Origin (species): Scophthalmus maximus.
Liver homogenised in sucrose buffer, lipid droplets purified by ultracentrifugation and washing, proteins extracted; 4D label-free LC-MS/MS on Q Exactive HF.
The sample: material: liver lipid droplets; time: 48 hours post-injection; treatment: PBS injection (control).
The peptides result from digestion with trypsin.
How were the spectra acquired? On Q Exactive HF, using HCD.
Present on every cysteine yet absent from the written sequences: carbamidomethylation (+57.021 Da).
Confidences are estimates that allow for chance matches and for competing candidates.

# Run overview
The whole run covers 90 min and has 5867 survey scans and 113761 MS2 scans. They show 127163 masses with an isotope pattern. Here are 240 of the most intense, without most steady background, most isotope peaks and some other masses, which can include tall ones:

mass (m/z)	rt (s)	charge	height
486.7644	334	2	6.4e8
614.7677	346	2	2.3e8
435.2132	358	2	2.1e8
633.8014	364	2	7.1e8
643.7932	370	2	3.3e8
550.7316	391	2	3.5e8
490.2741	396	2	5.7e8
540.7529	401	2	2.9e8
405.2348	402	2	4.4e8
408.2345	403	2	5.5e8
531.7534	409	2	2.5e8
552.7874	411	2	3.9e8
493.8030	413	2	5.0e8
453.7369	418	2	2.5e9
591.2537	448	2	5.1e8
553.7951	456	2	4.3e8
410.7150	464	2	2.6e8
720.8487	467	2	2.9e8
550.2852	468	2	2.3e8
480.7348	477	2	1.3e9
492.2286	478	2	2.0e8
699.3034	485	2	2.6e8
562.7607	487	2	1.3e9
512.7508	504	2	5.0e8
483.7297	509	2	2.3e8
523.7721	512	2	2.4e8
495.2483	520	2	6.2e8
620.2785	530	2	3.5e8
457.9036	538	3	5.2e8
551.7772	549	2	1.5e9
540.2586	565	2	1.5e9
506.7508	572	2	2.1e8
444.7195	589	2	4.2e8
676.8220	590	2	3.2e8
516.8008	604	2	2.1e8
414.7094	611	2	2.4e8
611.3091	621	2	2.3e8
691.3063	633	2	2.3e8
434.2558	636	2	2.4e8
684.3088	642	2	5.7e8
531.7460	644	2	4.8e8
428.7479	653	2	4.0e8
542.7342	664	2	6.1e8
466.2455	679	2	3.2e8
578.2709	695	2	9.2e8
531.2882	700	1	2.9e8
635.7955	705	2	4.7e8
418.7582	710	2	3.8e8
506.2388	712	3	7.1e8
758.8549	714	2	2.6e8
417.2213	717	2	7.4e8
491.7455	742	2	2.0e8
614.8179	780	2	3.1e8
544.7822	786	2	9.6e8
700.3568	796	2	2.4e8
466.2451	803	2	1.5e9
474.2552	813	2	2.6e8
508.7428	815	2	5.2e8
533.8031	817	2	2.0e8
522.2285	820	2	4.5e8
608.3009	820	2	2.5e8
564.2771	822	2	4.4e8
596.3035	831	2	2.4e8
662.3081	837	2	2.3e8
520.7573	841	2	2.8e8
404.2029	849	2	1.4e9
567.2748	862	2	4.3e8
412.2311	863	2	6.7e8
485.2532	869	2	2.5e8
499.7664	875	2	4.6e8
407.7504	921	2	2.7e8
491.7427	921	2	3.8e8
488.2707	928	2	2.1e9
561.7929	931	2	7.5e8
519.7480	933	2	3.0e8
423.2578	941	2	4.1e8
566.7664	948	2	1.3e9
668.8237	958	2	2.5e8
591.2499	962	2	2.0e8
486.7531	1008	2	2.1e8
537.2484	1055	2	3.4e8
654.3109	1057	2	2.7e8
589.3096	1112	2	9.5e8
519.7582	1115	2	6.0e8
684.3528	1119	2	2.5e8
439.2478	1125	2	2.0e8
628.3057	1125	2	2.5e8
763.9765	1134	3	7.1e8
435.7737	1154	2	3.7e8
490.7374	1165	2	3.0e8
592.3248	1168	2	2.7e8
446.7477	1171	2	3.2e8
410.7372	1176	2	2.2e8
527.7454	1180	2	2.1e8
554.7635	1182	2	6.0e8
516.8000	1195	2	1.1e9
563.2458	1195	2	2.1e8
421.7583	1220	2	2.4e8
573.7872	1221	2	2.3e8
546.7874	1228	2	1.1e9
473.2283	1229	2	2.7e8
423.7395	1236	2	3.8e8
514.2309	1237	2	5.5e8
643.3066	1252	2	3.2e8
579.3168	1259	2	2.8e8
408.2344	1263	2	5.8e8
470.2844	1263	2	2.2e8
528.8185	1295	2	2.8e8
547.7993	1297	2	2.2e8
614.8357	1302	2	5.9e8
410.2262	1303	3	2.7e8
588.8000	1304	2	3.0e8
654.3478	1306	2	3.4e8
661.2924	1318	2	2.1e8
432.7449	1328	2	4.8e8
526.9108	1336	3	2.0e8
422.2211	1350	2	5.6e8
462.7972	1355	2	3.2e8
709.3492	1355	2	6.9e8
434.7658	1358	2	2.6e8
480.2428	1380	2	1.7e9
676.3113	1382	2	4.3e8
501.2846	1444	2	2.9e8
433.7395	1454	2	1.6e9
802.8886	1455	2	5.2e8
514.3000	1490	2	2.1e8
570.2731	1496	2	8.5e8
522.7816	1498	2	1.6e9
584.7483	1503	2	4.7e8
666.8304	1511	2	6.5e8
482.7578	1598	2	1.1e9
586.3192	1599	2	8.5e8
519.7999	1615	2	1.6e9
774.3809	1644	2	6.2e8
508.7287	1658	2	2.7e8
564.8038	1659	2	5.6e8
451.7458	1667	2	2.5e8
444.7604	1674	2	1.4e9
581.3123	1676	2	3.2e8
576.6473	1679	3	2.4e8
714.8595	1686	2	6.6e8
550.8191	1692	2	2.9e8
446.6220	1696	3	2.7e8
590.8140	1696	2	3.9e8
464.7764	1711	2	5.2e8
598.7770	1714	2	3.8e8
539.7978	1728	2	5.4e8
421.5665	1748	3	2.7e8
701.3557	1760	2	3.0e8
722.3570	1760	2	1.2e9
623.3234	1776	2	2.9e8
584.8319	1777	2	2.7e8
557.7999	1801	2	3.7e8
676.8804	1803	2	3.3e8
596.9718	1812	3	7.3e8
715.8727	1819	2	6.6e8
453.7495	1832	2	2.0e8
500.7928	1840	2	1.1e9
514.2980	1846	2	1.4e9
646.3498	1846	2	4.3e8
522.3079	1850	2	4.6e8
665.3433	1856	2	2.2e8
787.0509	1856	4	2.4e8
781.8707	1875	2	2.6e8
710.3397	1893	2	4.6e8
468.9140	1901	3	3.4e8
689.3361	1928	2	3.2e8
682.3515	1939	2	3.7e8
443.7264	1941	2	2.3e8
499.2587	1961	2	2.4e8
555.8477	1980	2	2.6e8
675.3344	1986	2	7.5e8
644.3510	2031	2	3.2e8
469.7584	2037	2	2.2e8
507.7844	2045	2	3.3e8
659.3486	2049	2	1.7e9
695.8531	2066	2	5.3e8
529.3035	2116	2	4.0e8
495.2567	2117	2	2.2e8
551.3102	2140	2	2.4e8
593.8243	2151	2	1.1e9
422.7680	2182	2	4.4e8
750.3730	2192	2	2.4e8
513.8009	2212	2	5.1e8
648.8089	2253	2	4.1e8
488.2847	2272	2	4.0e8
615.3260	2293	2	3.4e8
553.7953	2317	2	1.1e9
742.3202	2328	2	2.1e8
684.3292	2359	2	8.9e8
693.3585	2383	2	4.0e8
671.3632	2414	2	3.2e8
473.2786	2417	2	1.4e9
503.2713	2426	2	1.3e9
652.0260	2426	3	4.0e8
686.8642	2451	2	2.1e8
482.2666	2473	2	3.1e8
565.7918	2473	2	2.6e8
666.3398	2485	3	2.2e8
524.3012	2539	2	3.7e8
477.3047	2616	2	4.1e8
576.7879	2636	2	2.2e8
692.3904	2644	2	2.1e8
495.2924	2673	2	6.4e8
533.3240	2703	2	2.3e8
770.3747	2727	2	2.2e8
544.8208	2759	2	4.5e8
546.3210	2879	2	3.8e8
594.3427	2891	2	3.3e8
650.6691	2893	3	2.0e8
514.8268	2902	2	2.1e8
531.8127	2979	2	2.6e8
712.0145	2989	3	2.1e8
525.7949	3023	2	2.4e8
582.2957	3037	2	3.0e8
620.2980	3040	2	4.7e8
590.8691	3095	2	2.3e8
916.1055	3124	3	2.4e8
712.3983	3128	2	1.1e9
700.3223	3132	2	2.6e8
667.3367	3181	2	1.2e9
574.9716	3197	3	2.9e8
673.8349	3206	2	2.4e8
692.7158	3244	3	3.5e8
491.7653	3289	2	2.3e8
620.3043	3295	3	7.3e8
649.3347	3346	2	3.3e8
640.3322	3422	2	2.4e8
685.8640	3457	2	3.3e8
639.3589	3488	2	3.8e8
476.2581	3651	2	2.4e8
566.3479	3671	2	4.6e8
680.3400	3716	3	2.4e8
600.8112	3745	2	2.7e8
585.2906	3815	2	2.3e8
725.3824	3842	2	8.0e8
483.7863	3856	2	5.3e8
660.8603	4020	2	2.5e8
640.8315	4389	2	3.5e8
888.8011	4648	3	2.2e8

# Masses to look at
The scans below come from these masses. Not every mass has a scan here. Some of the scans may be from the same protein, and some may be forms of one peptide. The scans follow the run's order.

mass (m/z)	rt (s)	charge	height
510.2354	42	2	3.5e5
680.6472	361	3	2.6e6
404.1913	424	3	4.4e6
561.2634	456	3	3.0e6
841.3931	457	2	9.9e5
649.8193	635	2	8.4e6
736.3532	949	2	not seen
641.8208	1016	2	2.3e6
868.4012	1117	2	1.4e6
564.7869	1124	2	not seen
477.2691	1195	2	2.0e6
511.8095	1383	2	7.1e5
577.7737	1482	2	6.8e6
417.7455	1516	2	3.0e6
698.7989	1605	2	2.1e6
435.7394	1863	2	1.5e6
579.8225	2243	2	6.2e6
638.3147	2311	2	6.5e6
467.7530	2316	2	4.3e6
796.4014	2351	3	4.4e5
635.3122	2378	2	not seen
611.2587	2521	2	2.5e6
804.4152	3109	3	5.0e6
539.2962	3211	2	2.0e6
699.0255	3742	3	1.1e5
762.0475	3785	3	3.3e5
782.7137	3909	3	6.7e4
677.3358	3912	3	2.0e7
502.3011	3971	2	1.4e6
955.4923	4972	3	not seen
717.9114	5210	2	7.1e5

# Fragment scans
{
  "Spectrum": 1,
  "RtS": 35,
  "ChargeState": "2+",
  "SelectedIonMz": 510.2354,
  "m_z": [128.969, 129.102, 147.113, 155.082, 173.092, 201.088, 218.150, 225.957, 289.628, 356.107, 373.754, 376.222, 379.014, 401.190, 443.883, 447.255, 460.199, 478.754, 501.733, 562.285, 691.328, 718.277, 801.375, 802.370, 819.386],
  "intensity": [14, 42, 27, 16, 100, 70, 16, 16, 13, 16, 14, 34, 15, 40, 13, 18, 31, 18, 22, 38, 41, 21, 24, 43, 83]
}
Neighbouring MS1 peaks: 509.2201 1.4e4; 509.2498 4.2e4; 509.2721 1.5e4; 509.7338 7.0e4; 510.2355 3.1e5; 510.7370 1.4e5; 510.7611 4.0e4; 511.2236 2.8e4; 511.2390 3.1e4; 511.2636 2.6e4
Peptide: unknown

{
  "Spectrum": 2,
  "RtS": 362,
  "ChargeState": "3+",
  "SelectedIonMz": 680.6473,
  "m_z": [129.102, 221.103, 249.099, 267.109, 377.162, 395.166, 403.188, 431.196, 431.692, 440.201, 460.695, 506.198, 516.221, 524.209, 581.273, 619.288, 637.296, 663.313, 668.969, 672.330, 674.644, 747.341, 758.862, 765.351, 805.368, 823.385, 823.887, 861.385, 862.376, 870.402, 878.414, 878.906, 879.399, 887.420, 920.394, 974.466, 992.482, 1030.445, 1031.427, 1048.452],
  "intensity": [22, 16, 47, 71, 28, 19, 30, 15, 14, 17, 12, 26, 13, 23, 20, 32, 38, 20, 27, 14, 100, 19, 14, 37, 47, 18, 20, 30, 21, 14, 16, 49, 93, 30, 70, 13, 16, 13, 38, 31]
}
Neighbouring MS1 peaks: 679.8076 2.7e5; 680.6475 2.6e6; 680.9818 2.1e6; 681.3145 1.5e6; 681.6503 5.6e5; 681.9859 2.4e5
Peptide: EHQELQNLQDGENKKDD - 99%
Source protein: tRNA-dihydrouridine(20a/20b) synthase [NAD(P)+]-like (SMAX5B_013448, A0A2U9B5Q2)
Matched peaks: y3 377.16, y7 805.37, y7++ 403.19, y8 920.39, y8++ 460.70, y9 1048.45, y10++ 581.27, y13++ 758.86, y14++ 823.39, y15++ 887.42, b2 267.11, b3 395.17, b4 524.21, b5 637.30, b6 765.35, b7 879.40, b7++ 440.20, b8 992.48, y9-H2O 1030.45, y9-NH3 1031.43, y9-NH3++ 516.22, y15-H2O++ 878.41, y15-NH3++ 878.91, b2-H2O 249.10, b4-H2O 506.20, b5-H2O 619.29, b6-H2O 747.34, b7-H2O 861.39, b7-NH3 862.38, b7-H2O++ 431.20, b7-NH3++ 431.69, b8-H2O 974.47, parent-H2O+++ 674.64, y14++ M+1 823.89

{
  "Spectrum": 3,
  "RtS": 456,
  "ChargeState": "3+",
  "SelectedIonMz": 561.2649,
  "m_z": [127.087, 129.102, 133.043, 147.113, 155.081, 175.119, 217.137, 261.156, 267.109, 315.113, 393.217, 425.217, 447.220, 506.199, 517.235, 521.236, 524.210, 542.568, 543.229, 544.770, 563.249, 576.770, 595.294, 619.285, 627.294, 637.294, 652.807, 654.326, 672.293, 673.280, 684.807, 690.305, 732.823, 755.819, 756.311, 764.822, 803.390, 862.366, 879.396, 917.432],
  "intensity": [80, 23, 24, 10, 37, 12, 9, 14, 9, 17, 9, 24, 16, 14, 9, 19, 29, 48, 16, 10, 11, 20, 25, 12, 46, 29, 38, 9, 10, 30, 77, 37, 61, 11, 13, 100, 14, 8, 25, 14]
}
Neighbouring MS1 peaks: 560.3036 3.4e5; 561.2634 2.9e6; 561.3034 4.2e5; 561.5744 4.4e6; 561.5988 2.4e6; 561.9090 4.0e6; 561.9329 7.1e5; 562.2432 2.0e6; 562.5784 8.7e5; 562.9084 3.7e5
Compared with scan 2, this peptide measures about 358.15 Da lighter. Recurring here: that scan's b2, b4, b5 and b7. Moved by the same mass: that scan's y7 to 447.22 (y4 here), y9 to 690.31 (y6 here).
Peptide: EHQELQNLQDGENK - 99%
Source protein: tRNA-dihydrouridine(20a/20b) synthase [NAD(P)+]-like (SMAX5B_013448, A0A2U9B5Q2)
Matched peaks: y1 147.11, y2 261.16, y4 447.22, y6 690.31, y7 803.39, y8 917.43, b2 267.11, b4 524.21, b5 637.29, b7 879.40, y1-H2O 129.10, y6-H2O 672.29, y6-NH3 673.28, b4-H2O 506.20, b5-H2O 619.29, b7-NH3 862.37

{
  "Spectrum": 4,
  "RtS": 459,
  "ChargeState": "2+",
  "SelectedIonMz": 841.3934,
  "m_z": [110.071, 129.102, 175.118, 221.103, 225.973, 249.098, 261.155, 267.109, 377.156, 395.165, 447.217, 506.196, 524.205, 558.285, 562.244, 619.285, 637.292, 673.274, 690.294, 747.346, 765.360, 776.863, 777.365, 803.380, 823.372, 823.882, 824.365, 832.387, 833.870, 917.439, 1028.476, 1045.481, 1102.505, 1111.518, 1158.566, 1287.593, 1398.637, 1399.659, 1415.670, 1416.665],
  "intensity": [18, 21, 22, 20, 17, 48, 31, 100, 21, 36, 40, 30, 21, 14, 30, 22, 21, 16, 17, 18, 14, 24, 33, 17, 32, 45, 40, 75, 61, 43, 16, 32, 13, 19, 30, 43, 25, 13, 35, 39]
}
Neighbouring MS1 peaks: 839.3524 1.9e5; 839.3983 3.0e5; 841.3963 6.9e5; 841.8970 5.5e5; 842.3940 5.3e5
The same neutral mass as scan 3, at another charge and at about the same time. Shared peaks include scan 3's b2, b4, b5, y2, y4, y6, y7 and y8.
Peptide: EHQELQNLQDGENK - 99%
Source protein: tRNA-dihydrouridine(20a/20b) synthase [NAD(P)+]-like (SMAX5B_013448, A0A2U9B5Q2)
Matched peaks: y2 261.16, y4 447.22, y5 562.24, y6 690.29, y7 803.38, y8 917.44, y9 1045.48, y10 1158.57, y11 1287.59, y12 1415.67, y13++ 776.86, b2 267.11, b3 395.17, b4 524.21, b5 637.29, b6 765.36, y1-H2O 129.10, y6-NH3 673.27, y9-NH3 1028.48, y12-NH3 1398.64, b2-H2O 249.10, b3-H2O 377.16, b4-H2O 506.20, b5-H2O 619.29, b6-H2O 747.35, b9-H2O 1102.51, parent-H2O++ 832.39, Imm-H 110.07, y13++ M+1 777.37, y12 M+1 1416.67

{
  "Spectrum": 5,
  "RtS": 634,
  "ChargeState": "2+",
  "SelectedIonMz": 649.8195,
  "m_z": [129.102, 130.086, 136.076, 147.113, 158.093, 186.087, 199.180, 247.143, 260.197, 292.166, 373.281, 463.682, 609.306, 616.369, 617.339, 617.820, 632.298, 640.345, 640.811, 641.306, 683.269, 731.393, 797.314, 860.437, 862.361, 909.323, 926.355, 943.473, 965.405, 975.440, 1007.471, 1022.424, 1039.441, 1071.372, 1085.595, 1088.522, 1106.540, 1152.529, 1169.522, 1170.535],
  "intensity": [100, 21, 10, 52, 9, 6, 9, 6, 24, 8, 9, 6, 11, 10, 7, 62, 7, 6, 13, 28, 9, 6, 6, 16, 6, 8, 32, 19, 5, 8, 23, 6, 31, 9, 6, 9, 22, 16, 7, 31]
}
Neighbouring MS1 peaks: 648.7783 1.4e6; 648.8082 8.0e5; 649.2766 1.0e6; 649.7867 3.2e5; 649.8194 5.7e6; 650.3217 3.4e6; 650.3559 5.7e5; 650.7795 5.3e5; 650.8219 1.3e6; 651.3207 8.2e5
Peptide: KYM[Oxidation]EDNELLK - 99%
Source protein: tRNA-dihydrouridine(20a/20b) synthase [NAD(P)+]-like (SMAX5B_013448, A0A2U9B5Q2)
Matched peaks: y1 147.11, y2 260.20, y3 373.28, y5 616.37, y6 731.39, y7 860.44, y8 1007.47, y9 1170.54, b2 292.17, b5 683.27, b6 797.31, b7 926.36, b7++ 463.68, b8 1039.44, b9 1152.53, y1-H2O 129.10, y1-NH3 130.09, y8-CH4SO 943.47, y9-CH4SO 1106.54, b7-CH4SO 862.36, b7-NH3 909.32, b8-CH4SO 975.44, b9-CH4SO 1088.52, parent-CH4SO++ 617.82, parent-H2O++ 640.81, parent-NH3++ 641.31, Imm-Y 136.08

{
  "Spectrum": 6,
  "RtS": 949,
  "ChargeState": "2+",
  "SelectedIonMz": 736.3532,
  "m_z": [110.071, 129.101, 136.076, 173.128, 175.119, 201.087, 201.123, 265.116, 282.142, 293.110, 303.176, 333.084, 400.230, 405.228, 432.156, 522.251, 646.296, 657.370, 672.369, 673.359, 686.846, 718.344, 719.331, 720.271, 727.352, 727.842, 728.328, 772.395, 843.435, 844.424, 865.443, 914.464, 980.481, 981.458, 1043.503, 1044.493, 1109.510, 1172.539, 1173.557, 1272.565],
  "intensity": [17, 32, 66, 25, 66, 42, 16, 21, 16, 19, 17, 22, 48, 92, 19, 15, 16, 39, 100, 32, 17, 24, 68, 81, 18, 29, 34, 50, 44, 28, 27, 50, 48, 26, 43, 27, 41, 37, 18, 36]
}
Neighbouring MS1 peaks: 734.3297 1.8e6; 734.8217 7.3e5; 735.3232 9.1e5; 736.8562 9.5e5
Peptide: EAVEEAADGSLPQR - 99%
Source protein: Exocyst complex component 3-like protein 2 (exoc3l2b, A0A8D3BME6)
Matched peaks: y1 175.12, y2 303.18, y3 400.23, y6 657.37, y7 772.40, y8 843.44, y9 914.46, y10 1043.50, y10++ 522.25, y11 1172.54, b2 201.09, b3-H2O 282.14, parent-H2O++ 727.35, parent-NH3++ 727.84

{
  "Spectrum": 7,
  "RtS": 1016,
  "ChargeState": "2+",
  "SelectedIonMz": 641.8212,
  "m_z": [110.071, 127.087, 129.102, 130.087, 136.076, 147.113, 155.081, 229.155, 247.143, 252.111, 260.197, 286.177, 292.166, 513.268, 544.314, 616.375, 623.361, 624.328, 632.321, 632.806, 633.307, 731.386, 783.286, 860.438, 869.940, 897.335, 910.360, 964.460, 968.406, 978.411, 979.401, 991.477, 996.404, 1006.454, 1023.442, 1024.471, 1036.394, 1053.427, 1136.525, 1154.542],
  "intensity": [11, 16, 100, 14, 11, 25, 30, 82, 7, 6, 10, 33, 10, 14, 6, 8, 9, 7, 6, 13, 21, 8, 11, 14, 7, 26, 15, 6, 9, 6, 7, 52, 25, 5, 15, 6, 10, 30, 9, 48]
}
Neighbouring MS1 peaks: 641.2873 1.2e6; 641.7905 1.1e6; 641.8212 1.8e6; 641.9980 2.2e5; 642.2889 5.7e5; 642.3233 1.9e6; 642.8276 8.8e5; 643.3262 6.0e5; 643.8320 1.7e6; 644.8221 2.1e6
Against scan 5, this peptide measures about 16.00 Da lighter. Recurring here: that scan's b2, y1, y2, y5, y6 and y7. Shifted by that mass: scan 5's b7 to 910.36, b8 to 1023.44, b9 to 1136.53, y8 to 991.48, y9 to 1154.54.
Peptide: KYMEDNELLK - 99%
Source protein: tRNA-dihydrouridine(20a/20b) synthase [NAD(P)+]-like (SMAX5B_013448, A0A2U9B5Q2)
Matched peaks: y1 147.11, y2 260.20, y5 616.38, y6 731.39, y7 860.44, y8 991.48, y9 1154.54, b2 292.17, b7 910.36, b8 1023.44, b9 1136.53, y1-H2O 129.10, y1-NH3 130.09, parent-NH3++ 633.31, Imm-Y 136.08

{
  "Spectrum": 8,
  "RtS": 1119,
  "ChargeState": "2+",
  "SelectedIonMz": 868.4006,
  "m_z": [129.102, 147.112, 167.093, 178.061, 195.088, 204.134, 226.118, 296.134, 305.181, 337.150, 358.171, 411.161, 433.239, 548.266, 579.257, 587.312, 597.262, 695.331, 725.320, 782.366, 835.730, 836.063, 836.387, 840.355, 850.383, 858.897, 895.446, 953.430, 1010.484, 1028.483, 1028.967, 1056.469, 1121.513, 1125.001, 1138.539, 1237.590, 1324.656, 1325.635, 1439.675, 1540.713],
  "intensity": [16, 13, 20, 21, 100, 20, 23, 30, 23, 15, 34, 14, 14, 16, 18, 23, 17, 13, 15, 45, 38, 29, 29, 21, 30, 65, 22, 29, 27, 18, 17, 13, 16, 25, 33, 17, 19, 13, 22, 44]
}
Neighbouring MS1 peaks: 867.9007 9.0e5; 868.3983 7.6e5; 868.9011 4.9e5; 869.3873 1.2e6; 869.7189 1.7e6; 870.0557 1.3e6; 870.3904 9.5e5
Peptide: GHTDSVQDISFDQTGK at M+1 - 99%
Source protein: Lissencephaly-1 homolog (PAFAH1B1, A0A2U9B7H3)
Matched peaks: y1 147.11, y2 204.13, y3 305.18, y4 433.24, y5 548.27, y6 695.33, y7 782.37, y8 895.45, y9 1010.48, y10 1138.54, y13 1439.68, y14 1540.71, b2 195.09, b3 296.13, b4 411.16, b6 597.26, b7 725.32, b8 840.36, b9 953.43, y1-H2O 129.10, y10-NH3 1121.51, b6-H2O 579.26, a2 167.09, parent-H2O++ 858.90

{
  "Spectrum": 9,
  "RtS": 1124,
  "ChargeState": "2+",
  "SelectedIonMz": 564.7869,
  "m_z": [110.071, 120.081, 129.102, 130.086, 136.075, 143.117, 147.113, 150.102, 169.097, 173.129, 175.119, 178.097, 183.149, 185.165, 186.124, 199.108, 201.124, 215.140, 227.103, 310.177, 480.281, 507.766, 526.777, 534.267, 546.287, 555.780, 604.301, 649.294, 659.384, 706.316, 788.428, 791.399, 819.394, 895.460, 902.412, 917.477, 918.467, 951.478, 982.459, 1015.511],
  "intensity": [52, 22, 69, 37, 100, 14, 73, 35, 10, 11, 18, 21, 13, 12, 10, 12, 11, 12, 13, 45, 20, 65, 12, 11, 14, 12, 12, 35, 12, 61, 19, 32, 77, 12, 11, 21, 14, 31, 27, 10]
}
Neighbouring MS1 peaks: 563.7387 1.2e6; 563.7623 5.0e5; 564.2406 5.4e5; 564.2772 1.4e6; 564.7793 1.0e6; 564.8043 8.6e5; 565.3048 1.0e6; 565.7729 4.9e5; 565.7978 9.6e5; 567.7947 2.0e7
Peptide: unassigned

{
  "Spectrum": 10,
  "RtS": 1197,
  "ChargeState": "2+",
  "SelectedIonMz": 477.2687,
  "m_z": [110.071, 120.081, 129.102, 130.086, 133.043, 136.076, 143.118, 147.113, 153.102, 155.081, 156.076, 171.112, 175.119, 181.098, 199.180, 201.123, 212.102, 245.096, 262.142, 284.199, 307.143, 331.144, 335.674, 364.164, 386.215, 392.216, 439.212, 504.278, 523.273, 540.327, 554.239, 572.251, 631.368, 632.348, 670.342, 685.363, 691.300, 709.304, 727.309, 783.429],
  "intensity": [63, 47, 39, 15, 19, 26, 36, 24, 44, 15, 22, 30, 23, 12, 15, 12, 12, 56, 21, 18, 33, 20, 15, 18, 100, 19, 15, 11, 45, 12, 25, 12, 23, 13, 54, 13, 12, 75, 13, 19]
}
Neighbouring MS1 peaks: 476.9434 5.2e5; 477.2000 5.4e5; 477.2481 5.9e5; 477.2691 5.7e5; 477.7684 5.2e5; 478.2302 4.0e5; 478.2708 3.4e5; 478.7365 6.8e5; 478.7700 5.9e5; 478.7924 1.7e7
Peptide: GLLFHPGGR - 85%
Source protein: Lissencephaly-1 homolog (PAFAH1B1, A0A2U9B7H3)
Matched peaks: y1 175.12, y4 386.22, y5 523.27, y5++ 262.14, y6 670.34, y6++ 335.67, y7 783.43, y7++ 392.22, b2 171.11, b3 284.20, b2-H2O 153.10, a2 143.12, int. PG 155.08, int. PGG 212.10, int. FHPG 439.21, Imm-H 110.07, Imm-F 120.08

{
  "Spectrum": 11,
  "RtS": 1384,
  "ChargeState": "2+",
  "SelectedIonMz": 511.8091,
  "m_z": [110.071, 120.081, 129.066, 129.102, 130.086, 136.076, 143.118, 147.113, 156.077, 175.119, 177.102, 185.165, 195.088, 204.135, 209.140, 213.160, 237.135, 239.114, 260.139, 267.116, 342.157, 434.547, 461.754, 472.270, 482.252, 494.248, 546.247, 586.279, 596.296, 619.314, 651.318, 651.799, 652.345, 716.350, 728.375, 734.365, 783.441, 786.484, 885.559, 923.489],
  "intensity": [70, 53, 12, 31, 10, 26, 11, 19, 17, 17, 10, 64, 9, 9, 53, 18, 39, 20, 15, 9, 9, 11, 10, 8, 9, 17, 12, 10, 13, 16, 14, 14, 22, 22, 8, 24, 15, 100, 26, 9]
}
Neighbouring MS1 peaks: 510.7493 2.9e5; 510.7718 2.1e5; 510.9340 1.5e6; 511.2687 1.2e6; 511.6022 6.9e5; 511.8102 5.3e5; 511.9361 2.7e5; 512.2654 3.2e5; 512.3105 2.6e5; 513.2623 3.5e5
Peptide: HVSAILNIR - 90%
Source protein: Exocyst complex component 3-like protein 2 (exoc3l2b, A0A8D3BME6)
Matched peaks: y1 175.12, y7 786.48, y8 885.56, b2 237.14, a2 209.14, Imm-H 110.07

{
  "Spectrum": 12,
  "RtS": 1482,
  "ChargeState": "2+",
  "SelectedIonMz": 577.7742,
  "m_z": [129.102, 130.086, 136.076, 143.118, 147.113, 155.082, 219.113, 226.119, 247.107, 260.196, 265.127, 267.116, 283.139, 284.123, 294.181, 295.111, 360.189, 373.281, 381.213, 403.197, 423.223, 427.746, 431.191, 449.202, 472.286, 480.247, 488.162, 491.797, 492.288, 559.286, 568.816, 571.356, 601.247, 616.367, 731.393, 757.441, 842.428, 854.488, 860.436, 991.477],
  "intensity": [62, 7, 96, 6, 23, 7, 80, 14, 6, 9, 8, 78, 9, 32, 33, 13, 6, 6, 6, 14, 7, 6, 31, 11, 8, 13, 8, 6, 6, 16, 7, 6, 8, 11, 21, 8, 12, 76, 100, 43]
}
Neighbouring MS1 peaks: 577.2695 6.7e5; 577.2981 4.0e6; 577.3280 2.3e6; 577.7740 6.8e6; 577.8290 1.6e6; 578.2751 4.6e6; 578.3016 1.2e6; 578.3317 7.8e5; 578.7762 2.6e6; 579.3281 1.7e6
Compared with scan 7, the neutral mass is about 128.09 Da lighter. The peaks in common include scan 7's y1, y2, y5, y6, y7 and y8.
Peptide: YMEDNELLK - 99%
Source protein: tRNA-dihydrouridine(20a/20b) synthase [NAD(P)+]-like (SMAX5B_013448, A0A2U9B5Q2)
Matched peaks: y1 147.11, y2 260.20, y3 373.28, y5 616.37, y6 731.39, y7 860.44, y8 991.48, b2 295.11, y1-H2O 129.10, y1-NH3 130.09, y7-H2O 842.43, a2 267.12, int. EDNE 488.16, Imm-Y 136.08
Apparently also in the isolation window: GNKPWVSLPR [z=2] - y4 472.29, y5 571.36, y6 757.44, y7 854.49

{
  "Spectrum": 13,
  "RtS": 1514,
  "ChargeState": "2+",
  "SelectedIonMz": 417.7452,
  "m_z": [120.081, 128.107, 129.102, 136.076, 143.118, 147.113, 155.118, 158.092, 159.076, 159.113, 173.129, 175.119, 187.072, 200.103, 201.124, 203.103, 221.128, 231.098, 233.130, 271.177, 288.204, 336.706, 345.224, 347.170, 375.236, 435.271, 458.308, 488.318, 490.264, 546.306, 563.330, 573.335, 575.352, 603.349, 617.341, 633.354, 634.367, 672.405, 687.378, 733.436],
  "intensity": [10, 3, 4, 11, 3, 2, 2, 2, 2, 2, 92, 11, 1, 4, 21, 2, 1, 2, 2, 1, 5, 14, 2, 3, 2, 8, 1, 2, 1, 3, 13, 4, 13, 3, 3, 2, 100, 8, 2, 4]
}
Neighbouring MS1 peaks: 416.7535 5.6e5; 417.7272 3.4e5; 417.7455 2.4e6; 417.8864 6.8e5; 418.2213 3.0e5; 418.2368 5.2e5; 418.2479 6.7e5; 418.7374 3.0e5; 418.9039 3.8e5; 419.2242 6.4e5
Peptide: TVAQFLR - 95%
Source protein: Elongation factor Ts, mitochondrial (tsfm, A0A2U9BHB0)
Matched peaks: y1 175.12, y2 288.20, y3 435.27, y4 563.33, y5 634.37, y6 733.44, b2 201.12, y1-NH3 158.09, y2-NH3 271.18, y4-NH3 546.31, y5-NH3 617.34, a2 173.13, int. AQ 200.10, int. AQF 347.17, Imm-F 120.08
Apparently also in the isolation window: YPSILSR [z=2] - y3 375.24, y4 488.32, y5 575.35, y6 672.41

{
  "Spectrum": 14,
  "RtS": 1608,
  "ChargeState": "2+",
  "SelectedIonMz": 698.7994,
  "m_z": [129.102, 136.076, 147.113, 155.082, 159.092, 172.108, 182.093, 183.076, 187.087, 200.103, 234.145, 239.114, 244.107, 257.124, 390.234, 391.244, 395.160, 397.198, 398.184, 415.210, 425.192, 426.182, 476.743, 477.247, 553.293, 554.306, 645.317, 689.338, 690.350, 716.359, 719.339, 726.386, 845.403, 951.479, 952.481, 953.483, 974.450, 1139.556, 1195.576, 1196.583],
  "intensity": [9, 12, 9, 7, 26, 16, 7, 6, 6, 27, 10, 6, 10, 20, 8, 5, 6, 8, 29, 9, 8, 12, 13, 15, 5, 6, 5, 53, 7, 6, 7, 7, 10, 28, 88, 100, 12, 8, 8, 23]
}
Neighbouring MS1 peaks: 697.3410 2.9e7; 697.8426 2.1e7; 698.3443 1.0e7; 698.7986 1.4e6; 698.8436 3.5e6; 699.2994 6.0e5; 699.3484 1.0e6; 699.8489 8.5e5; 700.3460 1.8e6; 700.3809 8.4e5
Peptide: SN[Deamidated]GYEEAYSTFK - 90%
Source protein: Lissencephaly-1 homolog (PAFAH1B1, A0A2U9B7H3)
Matched peaks: y1 147.11, y5 645.32, y6 716.36, y7 845.40, y8 974.45, y1-H2O 129.10, Imm-Y 136.08

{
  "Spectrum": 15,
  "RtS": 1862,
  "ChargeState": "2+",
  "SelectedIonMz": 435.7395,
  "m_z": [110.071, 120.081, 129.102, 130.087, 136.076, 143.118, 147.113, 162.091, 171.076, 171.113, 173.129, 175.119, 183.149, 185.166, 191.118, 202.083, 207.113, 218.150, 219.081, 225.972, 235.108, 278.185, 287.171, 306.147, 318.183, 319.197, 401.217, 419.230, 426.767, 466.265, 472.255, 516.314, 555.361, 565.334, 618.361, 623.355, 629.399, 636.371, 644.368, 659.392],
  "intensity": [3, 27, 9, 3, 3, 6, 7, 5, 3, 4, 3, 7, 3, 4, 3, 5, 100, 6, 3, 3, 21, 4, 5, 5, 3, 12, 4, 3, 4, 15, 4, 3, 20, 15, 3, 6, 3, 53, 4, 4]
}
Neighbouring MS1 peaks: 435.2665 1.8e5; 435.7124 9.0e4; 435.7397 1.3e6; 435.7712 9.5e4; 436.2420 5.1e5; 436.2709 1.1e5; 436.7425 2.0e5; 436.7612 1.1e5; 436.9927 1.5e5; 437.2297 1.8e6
Peptide: SFAVFTAK - 99%
Source protein: Cystatin-B (LOC118290889, A0A8D3EDI1)
Matched peaks: y1 147.11, y2 218.15, y3 319.20, y4 466.27, y5 565.33, y6 636.37, b2 235.11, b3 306.15, y1-H2O 129.10, y1-NH3 130.09, y6-H2O 618.36, a2 207.11, int. AV-CO 143.12, int. AV 171.11, int. FAV 318.18, int. AVFT 419.23, Imm-F 120.08

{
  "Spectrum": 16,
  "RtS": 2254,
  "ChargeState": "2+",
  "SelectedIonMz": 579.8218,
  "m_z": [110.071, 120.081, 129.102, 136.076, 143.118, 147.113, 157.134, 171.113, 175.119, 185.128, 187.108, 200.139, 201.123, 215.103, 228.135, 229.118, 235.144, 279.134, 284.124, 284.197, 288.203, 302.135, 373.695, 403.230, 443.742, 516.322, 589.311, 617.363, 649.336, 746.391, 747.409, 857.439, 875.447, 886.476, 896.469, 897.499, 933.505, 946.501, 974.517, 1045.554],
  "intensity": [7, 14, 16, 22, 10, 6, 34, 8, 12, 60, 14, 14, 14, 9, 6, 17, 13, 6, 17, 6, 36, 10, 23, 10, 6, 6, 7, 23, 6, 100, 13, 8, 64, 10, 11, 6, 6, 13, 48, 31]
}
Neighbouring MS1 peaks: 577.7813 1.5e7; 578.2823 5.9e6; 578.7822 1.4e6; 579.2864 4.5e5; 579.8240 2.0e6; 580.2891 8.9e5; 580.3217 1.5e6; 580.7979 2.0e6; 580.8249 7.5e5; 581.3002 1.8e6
Peptide: LVAETSAGVQAL - 60%
Source protein: WW domain-containing oxidoreductase (wwox, A0A8D3DNM2), if the peptide is right
Matched peaks: y9 875.45, y11 1045.55, b3 284.20, y2-H2O 185.13, y9-H2O 857.44, int. AGV 228.14, int. AET-H2O 284.12, int. AET 302.14

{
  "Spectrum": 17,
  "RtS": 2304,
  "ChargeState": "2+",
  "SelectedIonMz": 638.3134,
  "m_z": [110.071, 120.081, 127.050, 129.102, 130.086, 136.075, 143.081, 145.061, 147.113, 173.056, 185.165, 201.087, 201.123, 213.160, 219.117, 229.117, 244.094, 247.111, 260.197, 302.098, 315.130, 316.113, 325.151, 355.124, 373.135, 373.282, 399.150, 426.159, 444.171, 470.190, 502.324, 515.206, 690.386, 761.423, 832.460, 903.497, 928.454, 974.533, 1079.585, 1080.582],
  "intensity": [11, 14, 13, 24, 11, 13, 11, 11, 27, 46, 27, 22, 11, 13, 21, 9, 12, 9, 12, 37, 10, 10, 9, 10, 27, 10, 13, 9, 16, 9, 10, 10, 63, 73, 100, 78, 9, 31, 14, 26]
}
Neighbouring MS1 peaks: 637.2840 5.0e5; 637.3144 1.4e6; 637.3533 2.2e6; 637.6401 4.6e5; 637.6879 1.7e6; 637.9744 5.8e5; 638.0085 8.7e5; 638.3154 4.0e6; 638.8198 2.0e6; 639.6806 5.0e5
Peptide: GDEAAAAGMELLK - 99%
Source protein: tRNA-dihydrouridine(20a/20b) synthase [NAD(P)+]-like (SMAX5B_013448, A0A2U9B5Q2)
Matched peaks: y1 147.11, y2 260.20, y3 373.28, y4 502.32, y6 690.39, y7 761.42, y8 832.46, y9 903.50, y10 974.53, b2 173.06, b3 302.10, b4 373.14, b5 444.17, b6 515.21, y1-H2O 129.10, y1-NH3 130.09, b4-H2O 355.12, b5-H2O 426.16, a2 145.06, int. AA 143.08, int. EA 201.09, int. DEA 316.11

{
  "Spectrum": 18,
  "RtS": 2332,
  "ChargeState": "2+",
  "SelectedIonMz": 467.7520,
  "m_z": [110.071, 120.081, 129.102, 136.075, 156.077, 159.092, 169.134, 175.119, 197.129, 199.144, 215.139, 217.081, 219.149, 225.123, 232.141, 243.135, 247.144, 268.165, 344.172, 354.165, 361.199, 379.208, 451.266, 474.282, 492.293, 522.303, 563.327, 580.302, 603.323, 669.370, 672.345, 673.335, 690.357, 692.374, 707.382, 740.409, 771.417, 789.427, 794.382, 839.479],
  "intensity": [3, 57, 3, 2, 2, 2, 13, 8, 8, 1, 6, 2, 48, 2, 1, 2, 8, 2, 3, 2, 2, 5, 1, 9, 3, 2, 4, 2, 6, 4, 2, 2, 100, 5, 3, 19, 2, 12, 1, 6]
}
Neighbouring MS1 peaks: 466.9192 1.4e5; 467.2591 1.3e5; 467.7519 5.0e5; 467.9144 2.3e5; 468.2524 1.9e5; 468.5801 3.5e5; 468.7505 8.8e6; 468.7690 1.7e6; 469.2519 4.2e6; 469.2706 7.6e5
Peptide: ELEAIFGR - 99%
Source protein: Dual specificity mitogen-activated protein kinase kinase 2 (map2k2a, A0A2U9C3C4)
Matched peaks: y1 175.12, y2 232.14, y3 379.21, y4 492.29, y5 563.33, y6 692.37, b2 243.14, b2-H2O 225.12, b3-H2O 354.17, a2 215.14, Imm-F 120.08
Apparently also in the isolation window: FVSELWR [z=2] - b2 247.14, y2 361.20, y3 474.28, y4 603.32, y5 690.36, y6 789.43

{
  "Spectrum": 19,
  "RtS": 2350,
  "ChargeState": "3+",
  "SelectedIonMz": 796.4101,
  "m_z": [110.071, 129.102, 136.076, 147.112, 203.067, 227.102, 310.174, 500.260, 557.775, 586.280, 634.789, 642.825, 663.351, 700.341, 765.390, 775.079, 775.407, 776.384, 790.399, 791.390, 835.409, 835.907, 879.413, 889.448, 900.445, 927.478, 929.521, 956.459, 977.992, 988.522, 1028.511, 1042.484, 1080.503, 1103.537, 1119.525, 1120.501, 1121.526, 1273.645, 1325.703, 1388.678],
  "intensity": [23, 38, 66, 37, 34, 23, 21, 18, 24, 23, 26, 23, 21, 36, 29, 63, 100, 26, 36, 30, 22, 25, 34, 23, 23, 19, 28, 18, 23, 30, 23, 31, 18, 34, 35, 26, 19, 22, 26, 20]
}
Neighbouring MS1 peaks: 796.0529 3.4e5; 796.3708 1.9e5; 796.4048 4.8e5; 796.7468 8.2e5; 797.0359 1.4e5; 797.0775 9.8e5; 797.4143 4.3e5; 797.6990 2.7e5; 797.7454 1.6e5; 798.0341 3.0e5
Peptide: RPPLGPM[Oxidation]PHDGIDVGNLESLEK - 90%
Source protein: Large ribosomal subunit protein mL38 (mrpl38, A0A2U9CNG2)
Matched peaks: y1 147.11, y8 889.45, y9 988.52, y10 1103.54, y12 1273.65, y13 1388.68, b7 765.39, b9++ 500.26, b10++ 557.78, b11++ 586.28, b12++ 642.83, b13++ 700.34, b16++ 835.41, b18++ 956.46, y1-H2O 129.10, parent-H2O+++ 790.40, Imm-H 110.07, b16++ M+1 835.91

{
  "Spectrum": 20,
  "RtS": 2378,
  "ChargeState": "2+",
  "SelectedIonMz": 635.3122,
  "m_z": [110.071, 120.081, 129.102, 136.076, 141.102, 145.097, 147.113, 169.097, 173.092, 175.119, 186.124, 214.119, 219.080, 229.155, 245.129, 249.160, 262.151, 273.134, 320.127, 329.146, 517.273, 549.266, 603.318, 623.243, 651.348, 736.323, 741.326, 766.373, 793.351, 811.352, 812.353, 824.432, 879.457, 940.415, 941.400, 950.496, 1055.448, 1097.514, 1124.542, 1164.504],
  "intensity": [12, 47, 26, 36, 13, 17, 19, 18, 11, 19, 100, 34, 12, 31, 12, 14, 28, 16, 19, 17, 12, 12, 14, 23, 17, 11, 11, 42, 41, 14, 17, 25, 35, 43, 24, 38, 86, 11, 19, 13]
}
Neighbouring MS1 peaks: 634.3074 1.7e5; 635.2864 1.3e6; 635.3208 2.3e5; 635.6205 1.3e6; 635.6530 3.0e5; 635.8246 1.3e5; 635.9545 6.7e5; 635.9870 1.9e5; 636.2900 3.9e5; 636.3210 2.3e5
Peptide: TAM[Oxidation]ALDESLFR - 99%
Source protein: Poly(A) binding protein, nuclear 1 (pabpn1, A0A8D3BEG5)
Matched peaks: y1 175.12, y5 651.35, y6 766.37, y7 879.46, y8 950.50, y9++ 549.27, b2 173.09, b3 320.13, y9-CH4SO++ 517.27, a2 145.10, Imm-F 120.08

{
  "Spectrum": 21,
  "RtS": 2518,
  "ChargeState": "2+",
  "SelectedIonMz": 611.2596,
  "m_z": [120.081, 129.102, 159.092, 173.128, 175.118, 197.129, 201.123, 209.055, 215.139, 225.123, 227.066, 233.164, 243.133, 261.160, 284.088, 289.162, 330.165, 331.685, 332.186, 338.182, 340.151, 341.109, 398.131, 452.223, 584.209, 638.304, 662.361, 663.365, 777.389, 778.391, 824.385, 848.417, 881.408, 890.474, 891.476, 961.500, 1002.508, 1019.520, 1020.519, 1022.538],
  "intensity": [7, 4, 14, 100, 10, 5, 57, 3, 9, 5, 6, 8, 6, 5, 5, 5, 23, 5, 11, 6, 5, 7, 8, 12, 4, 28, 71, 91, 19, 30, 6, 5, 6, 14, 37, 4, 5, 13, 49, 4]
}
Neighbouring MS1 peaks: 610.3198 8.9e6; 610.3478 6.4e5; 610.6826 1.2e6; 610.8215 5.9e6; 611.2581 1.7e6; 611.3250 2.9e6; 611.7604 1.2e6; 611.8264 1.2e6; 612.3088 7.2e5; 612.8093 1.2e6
Peptide: unassigned
Seems to contain ions of: SLELDPNLYR [z=2] - y1 175.12, b2 201.12, b3 330.17, y2 338.18, y5 662.36, y6 777.39, y7 890.47, y8 1019.52

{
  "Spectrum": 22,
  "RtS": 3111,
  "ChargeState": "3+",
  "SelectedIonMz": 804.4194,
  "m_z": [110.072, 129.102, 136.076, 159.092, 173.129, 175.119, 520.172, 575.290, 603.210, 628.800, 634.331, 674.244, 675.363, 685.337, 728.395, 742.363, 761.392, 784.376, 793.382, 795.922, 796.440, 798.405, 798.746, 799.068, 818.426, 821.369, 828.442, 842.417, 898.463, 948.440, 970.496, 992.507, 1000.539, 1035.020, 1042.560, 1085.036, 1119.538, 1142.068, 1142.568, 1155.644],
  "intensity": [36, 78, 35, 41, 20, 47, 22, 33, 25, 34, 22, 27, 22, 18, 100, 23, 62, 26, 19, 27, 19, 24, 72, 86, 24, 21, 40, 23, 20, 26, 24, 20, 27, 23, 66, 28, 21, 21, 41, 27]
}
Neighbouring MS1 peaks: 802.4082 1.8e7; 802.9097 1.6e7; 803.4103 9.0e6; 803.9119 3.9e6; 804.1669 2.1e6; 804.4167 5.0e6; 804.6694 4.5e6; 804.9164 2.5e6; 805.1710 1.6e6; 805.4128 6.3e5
Peptide: KDVESFDLANHLNTVPELVDR - 90%
Source protein: Probable U3 small nucleolar RNA-associated protein 11 (F2P81_002509, A0A6A4TQW2)
Matched peaks: y1 175.12, y6 728.40, y9 1042.56, y10 1155.64, y17++ 970.50, y18++ 1035.02, y20++ 1142.07, b7 821.37, b10 1119.54, b11++ 628.80, b12++ 685.34, b13++ 742.36, b15++ 842.42, b14-NH3++ 784.38, parent-H2O+++ 798.41, parent-NH3+++ 798.75, Imm-H 110.07, y20++ M+1 1142.57

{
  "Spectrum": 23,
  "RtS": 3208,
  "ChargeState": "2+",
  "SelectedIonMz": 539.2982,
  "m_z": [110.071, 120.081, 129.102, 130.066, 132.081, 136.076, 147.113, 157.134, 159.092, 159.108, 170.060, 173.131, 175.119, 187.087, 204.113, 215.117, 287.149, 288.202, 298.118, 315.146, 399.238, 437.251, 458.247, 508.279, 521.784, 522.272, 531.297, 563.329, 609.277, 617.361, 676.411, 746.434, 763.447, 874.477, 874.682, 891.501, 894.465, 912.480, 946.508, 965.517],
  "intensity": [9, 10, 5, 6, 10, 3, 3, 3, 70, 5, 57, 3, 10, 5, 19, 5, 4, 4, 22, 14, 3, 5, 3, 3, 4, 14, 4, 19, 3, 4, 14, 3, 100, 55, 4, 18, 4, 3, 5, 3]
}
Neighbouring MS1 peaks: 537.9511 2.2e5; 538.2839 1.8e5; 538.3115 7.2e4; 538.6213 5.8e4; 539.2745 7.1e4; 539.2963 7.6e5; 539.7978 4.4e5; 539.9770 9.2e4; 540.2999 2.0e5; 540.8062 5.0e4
Peptide: WQSIFQLR - 99%
Source protein: tRNA-dihydrouridine(20a/20b) synthase [NAD(P)+]-like (SMAX5B_013448, A0A2U9B5Q2)
Matched peaks: y1 175.12, y2 288.20, y4 563.33, y5 676.41, y6 763.45, y7 891.50, b2 315.15, y3-NH3 399.24, y7-NH3 874.48, y7-H2O++ 437.25, b2-NH3 298.12, a2 287.15, Imm-F 120.08, Imm-W 159.09

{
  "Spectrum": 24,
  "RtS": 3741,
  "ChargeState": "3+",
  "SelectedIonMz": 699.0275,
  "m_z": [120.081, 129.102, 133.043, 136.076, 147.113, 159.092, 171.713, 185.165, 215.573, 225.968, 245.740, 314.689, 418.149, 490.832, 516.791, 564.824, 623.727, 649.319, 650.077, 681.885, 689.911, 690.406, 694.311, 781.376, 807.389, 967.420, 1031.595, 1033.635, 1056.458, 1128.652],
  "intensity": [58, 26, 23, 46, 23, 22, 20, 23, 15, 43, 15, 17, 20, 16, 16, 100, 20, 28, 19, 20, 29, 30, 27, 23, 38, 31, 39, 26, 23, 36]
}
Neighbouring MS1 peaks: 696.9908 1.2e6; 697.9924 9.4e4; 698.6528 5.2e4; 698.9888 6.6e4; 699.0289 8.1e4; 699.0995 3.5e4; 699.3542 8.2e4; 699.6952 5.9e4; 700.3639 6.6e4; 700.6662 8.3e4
Peptide: NHAEELLCPPETGLFLVR - 85%
Source protein: Tyrosine-protein kinase (LOC118315193, A0A8D3D8L4)
Matched peaks: y9 1031.60, y10 1128.65, y10++ 564.82, b6 694.31, b7 807.39, b8 967.42, b14++ 781.38, Imm-F 120.08, Imm-C(cam) 133.04

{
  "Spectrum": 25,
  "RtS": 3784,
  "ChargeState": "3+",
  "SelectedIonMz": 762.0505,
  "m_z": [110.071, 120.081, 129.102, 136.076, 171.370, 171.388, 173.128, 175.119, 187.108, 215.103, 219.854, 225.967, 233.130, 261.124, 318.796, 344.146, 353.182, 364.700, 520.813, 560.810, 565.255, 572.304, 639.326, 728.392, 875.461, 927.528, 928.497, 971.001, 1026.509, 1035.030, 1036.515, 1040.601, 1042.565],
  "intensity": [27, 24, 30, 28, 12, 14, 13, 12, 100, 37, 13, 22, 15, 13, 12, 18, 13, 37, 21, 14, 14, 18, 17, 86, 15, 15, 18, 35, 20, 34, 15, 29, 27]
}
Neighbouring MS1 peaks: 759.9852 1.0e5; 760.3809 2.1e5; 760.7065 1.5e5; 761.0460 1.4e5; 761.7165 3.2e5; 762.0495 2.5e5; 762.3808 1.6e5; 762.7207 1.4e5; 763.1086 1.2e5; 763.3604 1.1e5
Peptide: DVESFDLANHLNTVPELVDR at M+1 - 85%
Source protein: Probable U3 small nucleolar RNA-associated protein 11 (F2P81_002509, A0A6A4TQW2)
Matched peaks: y1 175.12, y6 728.39, y6++ 364.70, y8 928.50, y9 1042.57, y18++ 1035.03, b2 215.10, b3 344.15, y18-NH3++ 1026.51, a2 187.11, Imm-H 110.07, Imm-F 120.08

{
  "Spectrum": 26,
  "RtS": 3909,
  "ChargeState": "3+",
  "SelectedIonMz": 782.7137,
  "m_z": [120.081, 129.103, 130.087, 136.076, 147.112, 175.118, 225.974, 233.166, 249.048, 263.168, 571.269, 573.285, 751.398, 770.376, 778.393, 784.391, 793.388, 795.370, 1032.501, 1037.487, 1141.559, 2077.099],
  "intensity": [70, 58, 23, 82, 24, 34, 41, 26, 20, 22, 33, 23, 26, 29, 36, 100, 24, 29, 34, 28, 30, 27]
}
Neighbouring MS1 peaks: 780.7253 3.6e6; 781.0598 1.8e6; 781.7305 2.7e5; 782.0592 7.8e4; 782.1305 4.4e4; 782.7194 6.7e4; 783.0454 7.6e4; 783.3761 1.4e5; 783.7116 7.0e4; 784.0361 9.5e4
Peptide: none found

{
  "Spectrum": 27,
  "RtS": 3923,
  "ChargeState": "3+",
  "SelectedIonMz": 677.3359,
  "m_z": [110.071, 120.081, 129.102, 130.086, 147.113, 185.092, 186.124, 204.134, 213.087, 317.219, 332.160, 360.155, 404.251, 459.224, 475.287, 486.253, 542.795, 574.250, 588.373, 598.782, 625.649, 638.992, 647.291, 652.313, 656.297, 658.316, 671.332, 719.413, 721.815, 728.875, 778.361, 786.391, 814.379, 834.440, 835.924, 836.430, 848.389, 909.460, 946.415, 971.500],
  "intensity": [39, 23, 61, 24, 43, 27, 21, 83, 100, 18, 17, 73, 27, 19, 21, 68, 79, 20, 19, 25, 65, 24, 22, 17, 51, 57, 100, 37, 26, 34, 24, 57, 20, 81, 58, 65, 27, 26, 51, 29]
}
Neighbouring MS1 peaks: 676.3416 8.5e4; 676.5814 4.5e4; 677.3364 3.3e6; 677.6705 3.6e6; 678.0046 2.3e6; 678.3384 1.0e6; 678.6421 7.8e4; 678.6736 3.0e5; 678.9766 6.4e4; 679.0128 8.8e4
Peptide: AVEHHSLTHGGSEANVSIGK - 80%
Matched peaks: y1 147.11, y2 204.13, y3 317.22, y4 404.25, y15++ 728.88, y1-H2O 129.10, y1-NH3 130.09, y2-H2O 186.12, b17-H2O++ 848.39, parent-H2O+++ 671.33, Imm-H 110.07

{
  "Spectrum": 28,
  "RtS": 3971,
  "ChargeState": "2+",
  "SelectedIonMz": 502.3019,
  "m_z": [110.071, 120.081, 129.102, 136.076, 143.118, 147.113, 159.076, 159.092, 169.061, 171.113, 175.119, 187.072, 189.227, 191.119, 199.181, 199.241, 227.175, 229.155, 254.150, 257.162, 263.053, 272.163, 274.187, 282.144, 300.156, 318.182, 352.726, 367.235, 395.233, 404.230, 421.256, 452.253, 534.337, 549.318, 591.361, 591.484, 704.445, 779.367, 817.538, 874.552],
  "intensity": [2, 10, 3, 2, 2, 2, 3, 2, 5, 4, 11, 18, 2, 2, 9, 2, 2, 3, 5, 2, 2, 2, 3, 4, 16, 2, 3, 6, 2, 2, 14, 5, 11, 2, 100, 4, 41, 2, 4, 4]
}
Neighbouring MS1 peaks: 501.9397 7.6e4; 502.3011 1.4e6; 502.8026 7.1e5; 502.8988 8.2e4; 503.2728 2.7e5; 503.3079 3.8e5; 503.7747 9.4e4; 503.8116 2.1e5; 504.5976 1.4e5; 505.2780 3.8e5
Peptide: EGLIGLFVR - 99%
Source protein: Elongation factor Ts, mitochondrial (tsfm, A0A2U9BHB0)
Matched peaks: y1 175.12, y2 274.19, y3 421.26, y4 534.34, y5 591.36, y6 704.45, y6++ 352.73, y8 874.55, b2 187.07, b3 300.16, y2-NH3 257.16, y3-NH3 404.23, b2-H2O 169.06, b3-H2O 282.14, b4-H2O 395.23, b5-H2O 452.25, a2 159.08, a3 272.16, int. GL-CO 143.12, int. GL 171.11, int. LI-CO 199.18, int. LI 227.18, int. GLF 318.18, Imm-F 120.08

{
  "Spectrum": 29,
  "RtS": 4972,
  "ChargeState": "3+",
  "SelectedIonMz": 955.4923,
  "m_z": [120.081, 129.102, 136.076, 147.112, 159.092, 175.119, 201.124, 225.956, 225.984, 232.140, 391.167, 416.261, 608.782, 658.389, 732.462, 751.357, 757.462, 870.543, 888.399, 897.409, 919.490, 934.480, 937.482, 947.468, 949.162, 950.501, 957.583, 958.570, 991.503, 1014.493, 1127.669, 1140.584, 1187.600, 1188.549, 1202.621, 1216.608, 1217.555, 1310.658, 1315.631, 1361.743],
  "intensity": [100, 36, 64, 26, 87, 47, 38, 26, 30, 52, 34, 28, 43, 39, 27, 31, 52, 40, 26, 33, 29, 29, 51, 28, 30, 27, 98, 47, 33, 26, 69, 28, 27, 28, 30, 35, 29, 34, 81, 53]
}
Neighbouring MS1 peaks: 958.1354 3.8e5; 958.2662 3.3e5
Peptide: LQGTHYSVQSDVWSM[Oxidation]GLSLVELAIGR at M+2 - 90%
Source protein: Dual specificity mitogen-activated protein kinase kinase 2 (map2k2a, A0A2U9C3C4)
Matched peaks: y1 175.12, y2 232.14, y4 416.26, y6 658.39, y7 757.46, y8 870.54, y9 957.58, y11 1127.67, y13 1361.74, b9 1014.49, b11++ 608.78, b12 1315.63, b13++ 751.36, b16-NH3++ 888.40, int. LS 201.12, Imm-Y 136.08, Imm-W 159.09

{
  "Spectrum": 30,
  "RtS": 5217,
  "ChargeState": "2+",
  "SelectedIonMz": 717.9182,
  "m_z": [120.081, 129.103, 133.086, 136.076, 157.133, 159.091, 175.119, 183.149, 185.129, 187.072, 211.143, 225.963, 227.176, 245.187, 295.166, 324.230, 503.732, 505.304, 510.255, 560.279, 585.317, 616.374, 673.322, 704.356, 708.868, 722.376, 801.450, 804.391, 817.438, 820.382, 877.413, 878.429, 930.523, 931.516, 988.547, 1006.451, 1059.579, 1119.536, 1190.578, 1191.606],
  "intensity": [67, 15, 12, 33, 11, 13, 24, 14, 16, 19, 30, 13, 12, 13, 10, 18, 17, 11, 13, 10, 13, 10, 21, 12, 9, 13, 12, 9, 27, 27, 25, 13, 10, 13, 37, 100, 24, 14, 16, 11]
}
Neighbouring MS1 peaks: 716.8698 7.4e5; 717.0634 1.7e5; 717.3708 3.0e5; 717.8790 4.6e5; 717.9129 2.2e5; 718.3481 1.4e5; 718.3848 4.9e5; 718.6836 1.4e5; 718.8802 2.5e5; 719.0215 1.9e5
Peptide: none found

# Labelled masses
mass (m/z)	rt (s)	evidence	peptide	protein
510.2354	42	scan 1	no label	-
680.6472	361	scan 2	EHQELQNLQDGENKKDD	tRNA-dihydrouridine(20a/20b) synthase [NAD(P)+]-like (A0A2U9B5Q2)
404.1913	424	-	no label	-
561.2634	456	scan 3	EHQELQNLQDGENK	tRNA-dihydrouridine(20a/20b) synthase [NAD(P)+]-like (A0A2U9B5Q2)
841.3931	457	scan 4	EHQELQNLQDGENK	tRNA-dihydrouridine(20a/20b) synthase [NAD(P)+]-like (A0A2U9B5Q2)
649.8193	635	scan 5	KYM[Oxidation]EDNELLK	tRNA-dihydrouridine(20a/20b) synthase [NAD(P)+]-like (A0A2U9B5Q2)
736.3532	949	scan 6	EAVEEAADGSLPQR	exoc3l2b
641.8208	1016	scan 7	KYMEDNELLK	tRNA-dihydrouridine(20a/20b) synthase [NAD(P)+]-like (A0A2U9B5Q2)
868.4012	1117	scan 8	GHTDSVQDISFDQTGK at M+1	PAFAH1B1
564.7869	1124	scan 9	no label	-
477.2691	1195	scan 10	GLLFHPGGR	PAFAH1B1
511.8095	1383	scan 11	HVSAILNIR	exoc3l2b
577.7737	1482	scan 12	YMEDNELLK	tRNA-dihydrouridine(20a/20b) synthase [NAD(P)+]-like (A0A2U9B5Q2)
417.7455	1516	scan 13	TVAQFLR	tsfm
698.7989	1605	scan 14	SN[Deamidated]GYEEAYSTFK	PAFAH1B1
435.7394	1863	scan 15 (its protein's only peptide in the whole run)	SFAVFTAK	Cystatin-B (A0A8D3EDI1) (rests on one peptide)
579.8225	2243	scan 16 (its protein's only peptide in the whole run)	LVAETSAGVQAL (uncertain)	wwox, if the peptide is right (rests on one peptide)
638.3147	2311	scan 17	GDEAAAAGMELLK	tRNA-dihydrouridine(20a/20b) synthase [NAD(P)+]-like (A0A2U9B5Q2)
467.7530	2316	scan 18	ELEAIFGR	map2k2a
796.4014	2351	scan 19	RPPLGPM[Oxidation]PHDGIDVGNLESLEK	mrpl38
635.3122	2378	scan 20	TAM[Oxidation]ALDESLFR	pabpn1
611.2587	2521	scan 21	no label	-
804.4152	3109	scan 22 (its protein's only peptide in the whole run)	KDVESFDLANHLNTVPELVDR	Probable U3 small nucleolar RNA-associated protein 11 (A0A6A4TQW2) (rests on one peptide)
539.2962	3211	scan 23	WQSIFQLR	tRNA-dihydrouridine(20a/20b) synthase [NAD(P)+]-like (A0A2U9B5Q2)
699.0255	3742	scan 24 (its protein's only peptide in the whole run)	NHAEELLCPPETGLFLVR	Tyrosine-protein kinase (A0A8D3D8L4) (rests on one peptide)
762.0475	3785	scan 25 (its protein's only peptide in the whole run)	DVESFDLANHLNTVPELVDR at M+1	Probable U3 small nucleolar RNA-associated protein 11 (A0A6A4TQW2) (rests on one peptide)
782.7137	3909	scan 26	no label	-
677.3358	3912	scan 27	AVEHHSLTHGGSEANVSIGK (uncertain)	-
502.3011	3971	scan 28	EGLIGLFVR	tsfm
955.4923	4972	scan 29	LQGTHYSVQSDVWSM[Oxidation]GLSLVELAIGR at M+2	map2k2a
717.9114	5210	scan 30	no label	-

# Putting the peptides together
- Scans 2, 3, 4, 5, 7, 12, 17 and 23: 6 peptides of tRNA-dihydrouridine(20a/20b) synthase [NAD(P)+]-like (SMAX5B_013448, A0A2U9B5Q2). These scans cover residues 353-360, 470-479, 487-499 and 543-559 of its 559 residues.
- Scans 6 and 11: 2 peptides of Exocyst complex component 3-like protein 2 (exoc3l2b, A0A8D3BME6). These scans cover residues 465-478 and 890-898 of its 984 residues.
- Scans 8, 10 and 14: 3 peptides of Lissencephaly-1 homolog (PAFAH1B1, A0A2U9B7H3). These scans cover residues 2465-2476, 2592-2607 and 2787-2795 of its 2854 residues.
- Scans 13 and 28: 2 peptides of Elongation factor Ts, mitochondrial (tsfm, A0A2U9BHB0). These scans cover residues 94-102 and 280-286 of its 309 residues.
- Scans 18 and 29: 2 peptides of Dual specificity mitogen-activated protein kinase kinase 2 (map2k2a, A0A2U9C3C4). These scans cover residues 238-263 and 273-280 of its 399 residues.
- Scans 22 and 25: 2 peptides of Probable U3 small nucleolar RNA-associated protein 11 (F2P81_002509, A0A6A4TQW2). These scans cover residues 145-165 of its 314 residues.